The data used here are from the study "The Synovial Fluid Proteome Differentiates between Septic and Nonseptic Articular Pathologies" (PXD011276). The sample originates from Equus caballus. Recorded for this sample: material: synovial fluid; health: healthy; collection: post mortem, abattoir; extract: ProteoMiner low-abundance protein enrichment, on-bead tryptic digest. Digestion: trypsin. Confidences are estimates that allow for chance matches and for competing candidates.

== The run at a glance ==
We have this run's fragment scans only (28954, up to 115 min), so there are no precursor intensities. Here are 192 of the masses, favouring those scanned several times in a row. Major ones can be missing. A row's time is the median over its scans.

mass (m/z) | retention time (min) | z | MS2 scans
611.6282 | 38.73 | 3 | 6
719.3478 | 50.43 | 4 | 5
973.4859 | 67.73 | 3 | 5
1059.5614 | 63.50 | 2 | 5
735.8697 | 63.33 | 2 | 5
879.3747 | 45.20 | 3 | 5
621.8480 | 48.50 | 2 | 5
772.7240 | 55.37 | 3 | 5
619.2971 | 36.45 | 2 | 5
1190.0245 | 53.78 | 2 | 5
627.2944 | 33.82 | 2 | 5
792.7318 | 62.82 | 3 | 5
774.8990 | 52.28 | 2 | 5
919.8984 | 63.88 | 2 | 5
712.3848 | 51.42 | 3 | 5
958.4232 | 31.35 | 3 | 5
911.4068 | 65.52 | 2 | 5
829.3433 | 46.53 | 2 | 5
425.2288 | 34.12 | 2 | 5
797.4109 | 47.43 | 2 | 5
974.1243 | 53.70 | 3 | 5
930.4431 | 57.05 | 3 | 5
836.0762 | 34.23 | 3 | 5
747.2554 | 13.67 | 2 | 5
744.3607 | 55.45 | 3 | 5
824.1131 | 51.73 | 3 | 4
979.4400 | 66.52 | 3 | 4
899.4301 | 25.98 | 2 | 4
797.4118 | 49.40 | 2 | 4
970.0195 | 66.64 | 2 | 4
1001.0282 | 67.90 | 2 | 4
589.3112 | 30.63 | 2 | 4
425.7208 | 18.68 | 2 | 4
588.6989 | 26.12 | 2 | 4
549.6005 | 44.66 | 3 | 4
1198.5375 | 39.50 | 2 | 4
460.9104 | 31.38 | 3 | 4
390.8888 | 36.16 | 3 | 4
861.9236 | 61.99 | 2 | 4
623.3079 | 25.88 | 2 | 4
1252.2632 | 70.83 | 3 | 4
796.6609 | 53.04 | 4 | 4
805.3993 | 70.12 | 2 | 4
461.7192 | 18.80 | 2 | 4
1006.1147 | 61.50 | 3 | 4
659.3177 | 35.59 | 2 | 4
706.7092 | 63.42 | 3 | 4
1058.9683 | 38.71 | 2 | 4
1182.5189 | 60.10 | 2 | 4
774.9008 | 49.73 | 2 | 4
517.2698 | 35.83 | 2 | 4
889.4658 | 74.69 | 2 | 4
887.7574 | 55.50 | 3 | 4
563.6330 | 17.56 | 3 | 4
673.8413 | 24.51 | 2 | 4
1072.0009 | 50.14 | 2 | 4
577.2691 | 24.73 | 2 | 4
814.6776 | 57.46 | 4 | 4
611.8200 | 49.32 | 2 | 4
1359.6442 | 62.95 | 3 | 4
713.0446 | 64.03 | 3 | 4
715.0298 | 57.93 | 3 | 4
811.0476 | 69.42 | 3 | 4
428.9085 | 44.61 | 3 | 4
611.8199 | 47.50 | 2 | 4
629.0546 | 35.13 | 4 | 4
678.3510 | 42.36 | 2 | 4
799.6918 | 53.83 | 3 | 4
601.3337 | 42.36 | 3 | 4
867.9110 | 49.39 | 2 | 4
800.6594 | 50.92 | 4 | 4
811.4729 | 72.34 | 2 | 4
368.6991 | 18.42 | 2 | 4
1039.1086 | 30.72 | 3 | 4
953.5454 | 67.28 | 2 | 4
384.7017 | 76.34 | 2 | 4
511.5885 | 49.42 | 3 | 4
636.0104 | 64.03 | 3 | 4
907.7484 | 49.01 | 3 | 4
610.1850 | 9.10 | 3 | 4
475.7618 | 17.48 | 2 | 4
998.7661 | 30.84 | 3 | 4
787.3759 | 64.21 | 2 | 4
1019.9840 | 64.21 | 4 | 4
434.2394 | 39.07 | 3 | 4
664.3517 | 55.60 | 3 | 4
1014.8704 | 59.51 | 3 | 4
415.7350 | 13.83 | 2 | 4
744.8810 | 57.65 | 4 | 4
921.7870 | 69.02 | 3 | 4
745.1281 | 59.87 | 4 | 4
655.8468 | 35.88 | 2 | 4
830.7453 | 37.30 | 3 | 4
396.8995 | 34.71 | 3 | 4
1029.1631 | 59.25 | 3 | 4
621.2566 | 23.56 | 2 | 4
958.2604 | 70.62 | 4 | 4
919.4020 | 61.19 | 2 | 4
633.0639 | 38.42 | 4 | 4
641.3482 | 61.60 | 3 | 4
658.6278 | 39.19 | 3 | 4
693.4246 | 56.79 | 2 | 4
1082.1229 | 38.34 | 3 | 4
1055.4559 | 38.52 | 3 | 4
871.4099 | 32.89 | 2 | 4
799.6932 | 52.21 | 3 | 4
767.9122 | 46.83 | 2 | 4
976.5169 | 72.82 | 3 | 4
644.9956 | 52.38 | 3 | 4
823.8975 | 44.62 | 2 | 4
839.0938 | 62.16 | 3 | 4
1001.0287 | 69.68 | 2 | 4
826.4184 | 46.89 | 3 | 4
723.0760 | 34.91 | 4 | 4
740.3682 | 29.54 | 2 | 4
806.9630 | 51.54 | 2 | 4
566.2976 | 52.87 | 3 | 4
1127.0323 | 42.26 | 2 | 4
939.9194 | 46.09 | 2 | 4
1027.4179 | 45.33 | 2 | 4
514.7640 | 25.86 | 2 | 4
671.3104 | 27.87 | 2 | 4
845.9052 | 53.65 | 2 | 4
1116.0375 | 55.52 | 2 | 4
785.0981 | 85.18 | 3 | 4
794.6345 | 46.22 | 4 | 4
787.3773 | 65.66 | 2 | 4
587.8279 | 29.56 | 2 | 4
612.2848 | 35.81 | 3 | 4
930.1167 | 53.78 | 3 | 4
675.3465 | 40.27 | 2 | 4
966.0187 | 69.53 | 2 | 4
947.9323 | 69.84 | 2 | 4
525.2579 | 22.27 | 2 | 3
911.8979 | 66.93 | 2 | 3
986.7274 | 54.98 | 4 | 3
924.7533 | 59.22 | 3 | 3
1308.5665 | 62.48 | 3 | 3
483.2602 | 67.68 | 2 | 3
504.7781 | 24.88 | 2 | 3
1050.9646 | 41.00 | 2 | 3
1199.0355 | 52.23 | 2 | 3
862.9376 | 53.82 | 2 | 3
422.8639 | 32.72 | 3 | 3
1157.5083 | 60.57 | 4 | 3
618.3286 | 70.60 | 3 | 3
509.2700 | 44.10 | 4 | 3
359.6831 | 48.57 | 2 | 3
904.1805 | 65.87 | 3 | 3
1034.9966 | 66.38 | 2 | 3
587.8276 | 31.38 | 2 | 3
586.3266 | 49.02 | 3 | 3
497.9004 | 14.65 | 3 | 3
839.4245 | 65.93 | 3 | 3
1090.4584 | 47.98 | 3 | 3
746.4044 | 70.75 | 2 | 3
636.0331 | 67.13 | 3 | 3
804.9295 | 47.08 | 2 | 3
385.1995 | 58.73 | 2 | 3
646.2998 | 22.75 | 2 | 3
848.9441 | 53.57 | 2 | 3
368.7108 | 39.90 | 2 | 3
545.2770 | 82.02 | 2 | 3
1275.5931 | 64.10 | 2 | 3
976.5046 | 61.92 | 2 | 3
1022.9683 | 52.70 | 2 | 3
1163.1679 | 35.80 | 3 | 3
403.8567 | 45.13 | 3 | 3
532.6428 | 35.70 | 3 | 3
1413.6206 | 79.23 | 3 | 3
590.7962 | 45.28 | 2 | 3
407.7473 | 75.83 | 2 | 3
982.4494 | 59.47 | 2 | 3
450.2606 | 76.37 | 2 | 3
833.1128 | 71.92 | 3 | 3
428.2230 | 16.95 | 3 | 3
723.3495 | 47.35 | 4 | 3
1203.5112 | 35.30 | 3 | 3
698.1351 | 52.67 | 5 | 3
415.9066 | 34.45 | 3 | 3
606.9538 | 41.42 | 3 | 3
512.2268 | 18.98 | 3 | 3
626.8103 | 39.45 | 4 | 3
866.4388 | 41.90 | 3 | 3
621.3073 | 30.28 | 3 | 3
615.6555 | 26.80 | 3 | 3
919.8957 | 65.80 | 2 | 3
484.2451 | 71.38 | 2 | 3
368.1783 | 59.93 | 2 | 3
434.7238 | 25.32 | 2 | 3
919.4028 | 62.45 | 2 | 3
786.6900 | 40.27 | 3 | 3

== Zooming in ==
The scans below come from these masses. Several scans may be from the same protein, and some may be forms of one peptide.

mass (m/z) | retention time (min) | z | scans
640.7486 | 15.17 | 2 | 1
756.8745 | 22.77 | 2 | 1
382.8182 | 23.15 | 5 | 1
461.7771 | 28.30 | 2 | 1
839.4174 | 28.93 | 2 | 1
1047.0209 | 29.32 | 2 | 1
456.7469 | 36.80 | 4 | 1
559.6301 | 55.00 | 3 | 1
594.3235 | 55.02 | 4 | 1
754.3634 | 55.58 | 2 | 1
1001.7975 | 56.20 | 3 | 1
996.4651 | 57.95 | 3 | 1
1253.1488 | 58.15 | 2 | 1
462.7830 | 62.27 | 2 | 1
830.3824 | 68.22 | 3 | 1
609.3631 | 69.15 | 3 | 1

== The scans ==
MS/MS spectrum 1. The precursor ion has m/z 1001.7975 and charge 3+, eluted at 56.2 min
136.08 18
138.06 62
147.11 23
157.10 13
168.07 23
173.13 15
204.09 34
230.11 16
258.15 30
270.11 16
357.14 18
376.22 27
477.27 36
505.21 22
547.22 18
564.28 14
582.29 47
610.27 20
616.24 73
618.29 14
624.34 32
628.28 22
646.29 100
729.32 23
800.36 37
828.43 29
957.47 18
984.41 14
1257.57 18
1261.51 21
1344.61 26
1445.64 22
Leading candidate: M[+15.9949]GPSSAVPGDSMQLAITSGNEEGFFTTQK
How sure: 90%
Alternatives: -
Annotated peaks:
136.08 18 ?
138.06 62 ?
147.11 23 y1
157.10 13 ?
168.07 23 ?
173.13 15 ?
204.09 34 ?
230.11 16 internal TQ
258.15 30 y2-NH3
270.11 16 internal PGD
357.14 18 internal PGDS
376.22 27 y3
477.27 36 y4
505.21 22 ?
547.22 18 b6
564.28 14 ?
582.29 47 b7-CH4SO
610.27 20 ?
616.24 73 internal PGDSMQ
618.29 14 a7
624.34 32 y5
628.28 22 b7-H2O
646.29 100 b7
729.32 23 ?
800.36 37 b9
828.43 29 y7
957.47 18 y8
984.41 14 b11-H2O
1257.57 18 y11
1261.51 21 b13
1344.61 26 y12
1445.64 22 b15

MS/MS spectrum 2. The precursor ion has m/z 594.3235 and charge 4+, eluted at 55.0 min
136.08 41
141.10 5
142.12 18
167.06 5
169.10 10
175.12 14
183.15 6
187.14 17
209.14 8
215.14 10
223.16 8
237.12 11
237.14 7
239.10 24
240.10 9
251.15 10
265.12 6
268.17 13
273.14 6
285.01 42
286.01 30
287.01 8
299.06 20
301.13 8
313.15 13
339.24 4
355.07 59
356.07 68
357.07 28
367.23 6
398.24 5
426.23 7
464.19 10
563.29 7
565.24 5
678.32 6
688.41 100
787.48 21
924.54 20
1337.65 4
Leading candidate: ITYYHLSFPTNIHVPAVVFR
How sure: 90%
Alternatives: -
Annotated peaks:
136.08 41 Y immonium
141.10 5 ?
142.12 18 ?
167.06 5 ?
169.10 10 ?
175.12 14 y1
183.15 6 ?
187.14 17 a2
209.14 8 ?
215.14 10 b2
223.16 8 ?
237.12 11 ?
237.14 7 ?
239.10 24 ?
240.10 9 ?
251.15 10 ?
265.12 6 ?
268.17 13 internal VPA
273.14 6 ?
285.01 42 ?
286.01 30 ?
287.01 8 ?
299.06 20 ?
301.13 8 ?
313.15 13 internal PTN
339.24 4 ?
355.07 59 ?
356.07 68 ?
357.07 28 ?
367.23 6 internal VPAV
398.24 5 ?
426.23 7 internal PTNI
464.19 10 internal YYH
563.29 7 internal PTNIH
565.24 5 internal TYYH
678.32 6 b5
688.41 100 y6
787.48 21 y7
924.54 20 y8
1337.65 4 b11

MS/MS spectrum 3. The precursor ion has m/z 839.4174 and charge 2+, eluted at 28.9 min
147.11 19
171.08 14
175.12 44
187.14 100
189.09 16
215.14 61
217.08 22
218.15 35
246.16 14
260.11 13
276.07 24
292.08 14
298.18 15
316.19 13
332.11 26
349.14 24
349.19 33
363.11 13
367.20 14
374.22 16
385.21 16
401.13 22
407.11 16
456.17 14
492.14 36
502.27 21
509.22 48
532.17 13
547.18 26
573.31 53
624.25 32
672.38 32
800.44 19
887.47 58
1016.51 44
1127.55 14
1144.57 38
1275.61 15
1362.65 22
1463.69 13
Leading candidate: TLTSMQESQVAQQAR
How sure: 99%
Alternatives: -
Annotated peaks:
147.11 19 ?
171.08 14 internal TS-H2O
175.12 44 y1
187.14 100 a2
189.09 16 internal TS
215.14 61 b2
217.08 22 internal ES
218.15 35 ?
246.16 14 y2
260.11 13 internal MQ
276.07 24 ?
292.08 14 ?
298.18 15 b3-H2O
316.19 13 b3
332.11 26 ?
349.14 24 ?
349.19 33 ?
363.11 13 ?
367.20 14 ?
374.22 16 y3
385.21 16 b4-H2O
401.13 22 ?
407.11 16 ?
456.17 14 ?
492.14 36 ?
502.27 21 y4
509.22 48 ?
532.17 13 ?
547.18 26 ?
573.31 53 y5
624.25 32 ?
672.38 32 y6
800.44 19 y7
887.47 58 y8
1016.51 44 y9
1127.55 14 y10-NH3
1144.57 38 y10
1275.61 15 y11
1362.65 22 y12
1463.69 13 y13

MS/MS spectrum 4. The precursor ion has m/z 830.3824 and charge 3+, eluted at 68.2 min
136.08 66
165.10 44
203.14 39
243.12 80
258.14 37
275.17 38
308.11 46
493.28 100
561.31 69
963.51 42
Leading candidate: FC[+57.0215]LEGMEESGSEGLDELIFAQK
How sure: 60%
Alternatives: -
Annotated peaks:
136.08 66 ?
165.10 44 ?
203.14 39 ?
243.12 80 ?
258.14 37 y2-NH3
275.17 38 y2
308.11 46 b2
493.28 100 y4
561.31 69 ?
963.51 42 y8

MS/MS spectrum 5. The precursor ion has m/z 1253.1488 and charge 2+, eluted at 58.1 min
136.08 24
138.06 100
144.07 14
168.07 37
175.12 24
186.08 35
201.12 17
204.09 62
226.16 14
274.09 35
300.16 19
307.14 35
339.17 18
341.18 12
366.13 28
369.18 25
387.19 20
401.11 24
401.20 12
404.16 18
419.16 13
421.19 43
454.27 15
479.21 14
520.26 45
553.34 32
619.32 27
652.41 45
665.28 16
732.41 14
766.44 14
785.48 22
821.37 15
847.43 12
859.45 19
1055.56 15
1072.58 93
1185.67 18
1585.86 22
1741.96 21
Leading candidate: ADLSYDVGVSALEIPKDIVVNC[+57.0215]K
How sure: 99%
Alternatives: -
Annotated peaks:
136.08 24 Y immonium
138.06 100 ?
144.07 14 ?
168.07 37 ?
175.12 24 ?
186.08 35 ?
201.12 17 internal LS
204.09 62 ?
226.16 14 internal PK
274.09 35 ?
300.16 19 b3
307.14 35 y2
339.17 18 ?
341.18 12 internal PKD
366.13 28 internal SYD
369.18 25 b4-H2O
387.19 20 b4
401.11 24 ?
401.20 12 internal SALE
404.16 18 y3-NH3
419.16 13 ?
421.19 43 y3
454.27 15 internal IPKD
479.21 14 internal DLSY
520.26 45 y4
553.34 32 internal PKDIV
619.32 27 y5
652.41 45 internal PKDIVV
665.28 16 b6
732.41 14 y6
766.44 14 ?
785.48 22 ?
821.37 15 b8
847.43 12 y7
859.45 19 ?
1055.56 15 y9-NH3
1072.58 93 y9
1185.67 18 y10
1585.86 22 y14
1741.96 21 y16

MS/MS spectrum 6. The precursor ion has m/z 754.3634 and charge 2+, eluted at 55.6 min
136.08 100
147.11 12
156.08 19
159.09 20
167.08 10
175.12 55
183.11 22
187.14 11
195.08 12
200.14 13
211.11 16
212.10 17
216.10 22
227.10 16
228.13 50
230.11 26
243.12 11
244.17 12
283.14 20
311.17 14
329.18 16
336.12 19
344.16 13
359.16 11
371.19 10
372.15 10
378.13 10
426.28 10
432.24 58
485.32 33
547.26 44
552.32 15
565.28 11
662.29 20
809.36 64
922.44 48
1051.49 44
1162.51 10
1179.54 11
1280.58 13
Leading candidate: LNTQEIFDDWAR
How sure: 99%
Alternatives: -
Annotated peaks:
136.08 100 ?
147.11 12 ?
156.08 19 ?
159.09 20 W immonium
167.08 10 ?
175.12 55 y1
183.11 22 ?
187.14 11 ?
195.08 12 ?
200.14 13 a2
211.11 16 b2-NH3
212.10 17 internal TQ-H2O
216.10 22 internal NT
227.10 16 ?
228.13 50 b2
230.11 26 internal TQ
243.12 11 ?
244.17 12 ?
283.14 20 ?
311.17 14 b3-H2O
329.18 16 b3
336.12 19 ?
344.16 13 internal NTQ
359.16 11 internal TQE
371.19 10 internal QEI
372.15 10 ?
378.13 10 internal FDD
426.28 10 ?
432.24 58 y3
485.32 33 ?
547.26 44 y4
552.32 15 ?
565.28 11 ?
662.29 20 y5
809.36 64 y6
922.44 48 y7
1051.49 44 y8
1162.51 10 y9-NH3
1179.54 11 y9
1280.58 13 y10

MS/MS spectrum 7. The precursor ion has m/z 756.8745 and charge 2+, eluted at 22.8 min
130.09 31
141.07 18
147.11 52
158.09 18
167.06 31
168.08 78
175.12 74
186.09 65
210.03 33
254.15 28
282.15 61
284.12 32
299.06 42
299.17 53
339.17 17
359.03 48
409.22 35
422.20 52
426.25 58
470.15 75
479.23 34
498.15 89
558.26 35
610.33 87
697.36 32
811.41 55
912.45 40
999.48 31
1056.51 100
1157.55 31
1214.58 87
Leading candidate: QGLGTGSTNSPSPGPR
How sure: 99%
Alternatives: -
Annotated peaks:
130.09 31 ?
141.07 18 ?
147.11 52 ?
158.09 18 a2
167.06 31 ?
168.08 78 b2-H2O
175.12 74 y1
186.09 65 b2
210.03 33 ?
254.15 28 ?
282.15 61 b3-NH3
284.12 32 ?
299.06 42 ?
299.17 53 b3
339.17 17 b4-NH3
359.03 48 ?
409.22 35 y4-NH3
422.20 52 ?
426.25 58 y4
470.15 75 ?
479.23 34 ?
498.15 89 ?
558.26 35 ?
610.33 87 y6
697.36 32 y7
811.41 55 y8
912.45 40 y9
999.48 31 y10
1056.51 100 y11
1157.55 31 y12
1214.58 87 y13

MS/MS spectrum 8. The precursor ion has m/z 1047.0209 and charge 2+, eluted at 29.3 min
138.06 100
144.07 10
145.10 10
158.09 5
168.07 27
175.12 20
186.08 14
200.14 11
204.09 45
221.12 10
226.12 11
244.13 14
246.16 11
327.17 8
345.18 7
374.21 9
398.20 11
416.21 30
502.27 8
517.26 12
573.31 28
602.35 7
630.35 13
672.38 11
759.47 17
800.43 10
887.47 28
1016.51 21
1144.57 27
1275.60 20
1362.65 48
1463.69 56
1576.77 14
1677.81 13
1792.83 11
Compared with scan 3, this peptide measures about 415.21 Da heavier. Shared peaks include scan 3's y6, y7, y8, y9, y10, y11, y12 and y13. Moved by the same mass: that scan's b2 to 630.35 (b6 here).
Leading candidate: TAKDTLTSMQESQVAQQAR
How sure: 99%
Alternatives: -
Annotated peaks:
138.06 100 ?
144.07 10 ?
145.10 10 a2
158.09 5 y1-NH3
168.07 27 ?
175.12 20 y1
186.08 14 ?
200.14 11 internal AK
204.09 45 ?
221.12 10 ?
226.12 11 ?
244.13 14 internal KD
246.16 11 y2
327.17 8 internal KDT-H2O
345.18 7 internal KDT
374.21 9 y3
398.20 11 b4-H2O
416.21 30 b4
502.27 8 y4
517.26 12 b5
573.31 28 y5
602.35 7 a6
630.35 13 b6
672.38 11 y6
759.47 17 ?
800.43 10 y7
887.47 28 y8
1016.51 21 y9
1144.57 27 y10
1275.60 20 y11
1362.65 48 y12
1463.69 56 y13
1576.77 14 y14
1677.81 13 y15
1792.83 11 y16

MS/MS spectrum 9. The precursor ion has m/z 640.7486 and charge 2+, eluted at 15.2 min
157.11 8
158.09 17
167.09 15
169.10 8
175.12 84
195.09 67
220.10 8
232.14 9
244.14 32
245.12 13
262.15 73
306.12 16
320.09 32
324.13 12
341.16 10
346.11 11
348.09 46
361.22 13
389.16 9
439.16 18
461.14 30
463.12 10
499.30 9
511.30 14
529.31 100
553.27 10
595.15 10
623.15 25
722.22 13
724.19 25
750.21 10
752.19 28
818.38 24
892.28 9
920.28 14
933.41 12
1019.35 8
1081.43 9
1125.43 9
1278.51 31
Leading candidate: HGEDC[+57.0215]EPAVSR + an aluminium ion in place of three protons (+23.958 Da) (site open)
How sure: 90%
Alternatives: -
Annotated peaks:
157.11 8 y1-H2O
158.09 17 y1-NH3
167.09 15 a2
169.10 8 internal PA
175.12 84 y1
195.09 67 b2
220.10 8 ?
232.14 9 ?
244.14 32 y2-H2O
245.12 13 y2-NH3
262.15 73 y2
306.12 16 ?
320.09 32 a3
324.13 12 ?
341.16 10 ?
346.11 11 ?
348.09 46 b3
361.22 13 y3
389.16 9 ?
439.16 18 ?
461.14 30 ?
463.12 10 b4
499.30 9 ?
511.30 14 y5-H2O
529.31 100 y5
553.27 10 ?
595.15 10 a5
623.15 25 b5
722.22 13 ?
724.19 25 a6
750.21 10 ?
752.19 28 b6
818.38 24 y7
892.28 9 a8
920.28 14 b8
933.41 12 y8
1019.35 8 b9
1081.43 9 ?
1125.43 9 y10-H2O
1278.51 31 ?

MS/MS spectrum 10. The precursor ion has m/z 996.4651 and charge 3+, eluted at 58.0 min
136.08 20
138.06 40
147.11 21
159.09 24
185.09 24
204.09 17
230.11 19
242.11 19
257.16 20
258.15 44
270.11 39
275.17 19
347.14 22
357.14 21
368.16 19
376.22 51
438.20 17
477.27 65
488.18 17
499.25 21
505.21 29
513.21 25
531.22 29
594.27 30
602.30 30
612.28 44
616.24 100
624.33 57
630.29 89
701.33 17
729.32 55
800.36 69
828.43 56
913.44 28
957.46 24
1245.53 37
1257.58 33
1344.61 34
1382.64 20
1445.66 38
Against scan 1, this peptide measures about 16.00 Da lighter. Recurring here: that scan's y1, y3, y4, y5, y7, y8, y11 and y12. Shifted by that mass: that scan's b6 to 531.22, b7 to 630.29, b13 to 1245.53.
Leading candidate: MGPSSAVPGDSMQLAITSGNEEGFFTTQK
How sure: 90%
Alternatives: -
Annotated peaks:
136.08 20 ?
138.06 40 ?
147.11 21 y1
159.09 24 ?
185.09 24 internal PS
204.09 17 ?
230.11 19 internal TQ
242.11 19 internal GPS
257.16 20 y2-H2O
258.15 44 y2-NH3
270.11 39 internal PGD
275.17 19 y2
347.14 22 internal SMQ
357.14 21 internal PGDS
368.16 19 ?
376.22 51 y3
438.20 17 ?
477.27 65 y4
488.18 17 internal PGDSM
499.25 21 ?
505.21 29 ?
513.21 25 b6-H2O
531.22 29 b6
594.27 30 ?
602.30 30 a7
612.28 44 b7-H2O
616.24 100 internal PGDSMQ
624.33 57 y5
630.29 89 b7
701.33 17 ?
729.32 55 ?
800.36 69 ?
828.43 56 y7
913.44 28 ?
957.46 24 y8
1245.53 37 b13
1257.58 33 y11
1344.61 34 y12
1382.64 20 ?
1445.66 38 y13

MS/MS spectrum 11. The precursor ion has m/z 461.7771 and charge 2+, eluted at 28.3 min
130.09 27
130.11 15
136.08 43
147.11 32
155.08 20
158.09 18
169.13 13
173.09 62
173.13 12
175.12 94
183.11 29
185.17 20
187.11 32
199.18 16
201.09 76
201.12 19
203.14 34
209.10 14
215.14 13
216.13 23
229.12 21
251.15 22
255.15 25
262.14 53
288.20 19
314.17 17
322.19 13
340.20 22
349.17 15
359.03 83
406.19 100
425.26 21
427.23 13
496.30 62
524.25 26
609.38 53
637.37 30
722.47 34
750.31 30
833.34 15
Leading candidate: AELLAHLR
How sure: 99%
Alternatives: -
Annotated peaks:
130.09 27 ?
130.11 15 ?
136.08 43 ?
147.11 32 ?
155.08 20 ?
158.09 18 y1-NH3
169.13 13 ?
173.09 62 a2
173.13 12 ?
175.12 94 y1
183.11 29 ?
185.17 20 ?
187.11 32 ?
199.18 16 ?
201.09 76 b2
201.12 19 ?
203.14 34 ?
209.10 14 ?
215.14 13 ?
216.13 23 ?
229.12 21 ?
251.15 22 ?
255.15 25 ?
262.14 53 ?
288.20 19 y2
314.17 17 b3
322.19 13 internal LAH
340.20 22 ?
349.17 15 ?
359.03 83 ?
406.19 100 ?
425.26 21 y3
427.23 13 ?
496.30 62 y4
524.25 26 ?
609.38 53 y5
637.37 30 ?
722.47 34 y6
750.31 30 ?
833.34 15 ?

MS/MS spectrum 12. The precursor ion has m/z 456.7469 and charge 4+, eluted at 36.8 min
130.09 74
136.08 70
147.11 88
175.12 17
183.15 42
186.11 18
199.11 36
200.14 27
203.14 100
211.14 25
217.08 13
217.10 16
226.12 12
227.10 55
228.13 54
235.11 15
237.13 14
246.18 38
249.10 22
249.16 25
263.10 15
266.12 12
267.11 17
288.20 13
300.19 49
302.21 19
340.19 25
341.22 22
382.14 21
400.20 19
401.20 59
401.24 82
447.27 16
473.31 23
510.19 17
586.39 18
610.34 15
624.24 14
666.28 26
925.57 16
Leading candidate: FDEHQNKPEILNLVK
How sure: 90%
Alternatives: -
Annotated peaks:
130.09 74 y1-NH3
136.08 70 ?
147.11 88 y1
175.12 17 ?
183.15 42 ?
186.11 18 ?
199.11 36 ?
200.14 27 ?
203.14 100 ?
211.14 25 ?
217.08 13 ?
217.10 16 ?
226.12 12 ?
227.10 55 ?
228.13 54 ?
235.11 15 a2
237.13 14 ?
246.18 38 y2
249.10 22 ?
249.16 25 ?
263.10 15 b2
266.12 12 ?
267.11 17 ?
288.20 13 ?
300.19 49 ?
302.21 19 ?
340.19 25 internal PEI
341.22 22 internal ILN
382.14 21 internal DEH
400.20 19 ?
401.20 59 ?
401.24 82 ?
447.27 16 ?
473.31 23 y4
510.19 17 internal DEHQ
586.39 18 y5
610.34 15 ?
624.24 14 ?
666.28 26 ?
925.57 16 y8

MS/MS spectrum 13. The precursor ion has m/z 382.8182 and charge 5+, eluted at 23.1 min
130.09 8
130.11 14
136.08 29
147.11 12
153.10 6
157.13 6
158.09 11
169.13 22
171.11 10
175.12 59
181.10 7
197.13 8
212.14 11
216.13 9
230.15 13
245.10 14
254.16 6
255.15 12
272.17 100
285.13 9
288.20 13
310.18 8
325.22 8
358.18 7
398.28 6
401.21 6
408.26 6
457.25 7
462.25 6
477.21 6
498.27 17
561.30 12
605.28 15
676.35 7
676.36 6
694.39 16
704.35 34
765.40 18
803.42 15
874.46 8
Leading candidate: VSHHSGVVALTKPVPEPR
How sure: 99%
Alternatives: -
Annotated peaks:
130.09 8 ?
130.11 14 ?
136.08 29 ?
147.11 12 ?
153.10 6 ?
157.13 6 ?
158.09 11 y1-NH3
169.13 22 internal PV-CO
171.11 10 internal VA
175.12 59 y1
181.10 7 ?
197.13 8 internal PV
212.14 11 internal TK-H2O
216.13 9 ?
230.15 13 internal TK
245.10 14 ?
254.16 6 y2-H2O
255.15 12 y2-NH3
272.17 100 y2
285.13 9 ?
288.20 13 ?
310.18 8 ?
325.22 8 internal KPV
358.18 7 ?
398.28 6 ?
401.21 6 y3
408.26 6 ?
457.25 7 ?
462.25 6 ?
477.21 6 ?
498.27 17 y4
561.30 12 ?
605.28 15 b6
676.35 7 a7
676.36 6 ?
694.39 16 y6
704.35 34 b7
765.40 18 ?
803.42 15 b8
874.46 8 b9

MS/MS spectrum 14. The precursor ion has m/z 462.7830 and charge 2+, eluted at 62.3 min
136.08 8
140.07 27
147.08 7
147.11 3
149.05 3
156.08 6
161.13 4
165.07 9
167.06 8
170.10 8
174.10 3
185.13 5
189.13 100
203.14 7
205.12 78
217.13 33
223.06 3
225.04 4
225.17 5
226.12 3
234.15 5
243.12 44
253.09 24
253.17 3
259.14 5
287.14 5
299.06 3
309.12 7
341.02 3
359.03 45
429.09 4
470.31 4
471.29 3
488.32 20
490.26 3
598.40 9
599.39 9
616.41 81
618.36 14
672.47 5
Leading candidate: no peptide assigned

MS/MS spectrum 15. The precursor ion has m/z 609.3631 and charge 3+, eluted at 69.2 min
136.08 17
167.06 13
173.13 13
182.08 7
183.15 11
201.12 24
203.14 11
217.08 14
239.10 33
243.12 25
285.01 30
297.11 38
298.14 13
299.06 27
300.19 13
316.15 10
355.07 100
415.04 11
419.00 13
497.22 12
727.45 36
Leading candidate: LSLSNAISTVLPLTQLR
How sure: 60%
Alternatives: -
Annotated peaks:
136.08 17 ?
167.06 13 ?
173.13 13 a2
182.08 7 ?
183.15 11 ?
201.12 24 b2
203.14 11 ?
217.08 14 ?
239.10 33 ?
243.12 25 ?
285.01 30 ?
297.11 38 ?
298.14 13 ?
299.06 27 ?
300.19 13 ?
316.15 10 ?
355.07 100 ?
415.04 11 ?
419.00 13 ?
497.22 12 ?
727.45 36 y6

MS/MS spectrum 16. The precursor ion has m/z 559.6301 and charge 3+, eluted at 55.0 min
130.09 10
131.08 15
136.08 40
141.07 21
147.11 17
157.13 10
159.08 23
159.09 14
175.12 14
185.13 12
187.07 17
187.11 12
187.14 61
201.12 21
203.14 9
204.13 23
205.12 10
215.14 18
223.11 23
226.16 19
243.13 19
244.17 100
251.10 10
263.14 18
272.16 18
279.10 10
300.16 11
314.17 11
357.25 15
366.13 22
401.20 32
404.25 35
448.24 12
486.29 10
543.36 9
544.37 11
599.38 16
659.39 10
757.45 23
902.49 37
Relative to scan 5, the neutral mass is about 828.41 Da lighter. Shared peaks include that scan's b3. Shifted by that mass: scan 5's y9 to 244.17 (y2 here), y10 to 357.25 (y3 here), y14 to 757.45 (y7 here).
Leading candidate: ADLSYDVGVSALEIPK
How sure: 99%
Alternatives: -
Annotated peaks:
130.09 10 y1-NH3
131.08 15 ?
136.08 40 Y immonium
141.07 21 ?
147.11 17 y1
157.13 10 ?
159.08 23 a2
159.09 14 ?
175.12 14 ?
185.13 12 ?
187.07 17 b2
187.11 12 ?
187.14 61 ?
201.12 21 ?
203.14 9 ?
204.13 23 ?
205.12 10 ?
215.14 18 ?
223.11 23 ?
226.16 19 y2-H2O
243.13 19 ?
244.17 100 y2
251.10 10 ?
263.14 18 ?
272.16 18 a3
279.10 10 ?
300.16 11 b3
314.17 11 internal ALE
357.25 15 y3
366.13 22 internal SYD
401.20 32 internal SALE
404.25 35 ?
448.24 12 ?
486.29 10 y4
543.36 9 ?
544.37 11 ?
599.38 16 y5
659.39 10 ?
757.45 23 y7
902.49 37 ?

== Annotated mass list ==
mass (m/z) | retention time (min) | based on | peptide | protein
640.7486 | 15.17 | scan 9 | HGEDC[+57.0215]EPAVSR with an aluminium ion in place of three protons (+23.958 Da); the site is not settled | hrg
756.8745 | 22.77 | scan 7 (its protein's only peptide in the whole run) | QGLGTGSTNSPSPGPR | ARHGAP4 (rests on one peptide)
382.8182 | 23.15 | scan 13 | VSHHSGVVALTKPVPEPR | FBLN1
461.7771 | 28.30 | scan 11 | AELLAHLR | COL6A3
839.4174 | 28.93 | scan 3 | TLTSMQESQVAQQAR | APOC3
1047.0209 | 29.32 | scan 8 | TAKDTLTSMQESQVAQQAR | APOC3
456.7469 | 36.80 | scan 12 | FDEHQNKPEILNLVK | COL6A3
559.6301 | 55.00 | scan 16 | ADLSYDVGVSALEIPK | hrg
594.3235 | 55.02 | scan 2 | ITYYHLSFPTNIHVPAVVFR | FBLN1
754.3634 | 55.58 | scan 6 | LNTQEIFDDWAR | DYNC1H1
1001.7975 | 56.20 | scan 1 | M[+15.9949]GPSSAVPGDSMQLAITSGNEEGFFTTQK | FBLN1
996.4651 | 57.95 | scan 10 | MGPSSAVPGDSMQLAITSGNEEGFFTTQK | FBLN1
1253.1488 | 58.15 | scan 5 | ADLSYDVGVSALEIPKDIVVNC[+57.0215]K | hrg
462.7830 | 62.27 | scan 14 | no label | -
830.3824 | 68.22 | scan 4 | FC[+57.0215]LEGMEESGSEGLDELIFAQK (uncertain) | CNDP2, if the peptide is right
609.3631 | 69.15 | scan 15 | LSLSNAISTVLPLTQLR (uncertain) | DYNC1H1, if the peptide is right

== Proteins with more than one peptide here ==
- Scans 1, 2, 10 and 13: 3 peptides of Fibulin-1 (FBLN1, A0A5F5PHD4). These scans cover residues 589-655 of its 686 residues.
- Scans 3 and 8: 2 peptides of Apolipoprotein C-III (APOC3, P0DN28). These scans cover residues 40-58 of its 97 residues.
- Scans 5, 9 and 16: 3 peptides of Histidine-rich glycoprotein (hrg, A0A915VF08). These scans cover residues 88-98 and 223-245 of its 509 residues.
- Scans 11 and 12: 2 peptides of Collagen alpha-3(VI) chain (COL6A3, A0A5F5PTP6). These scans cover residues 806-813 and 996-1010 of its 3273 residues.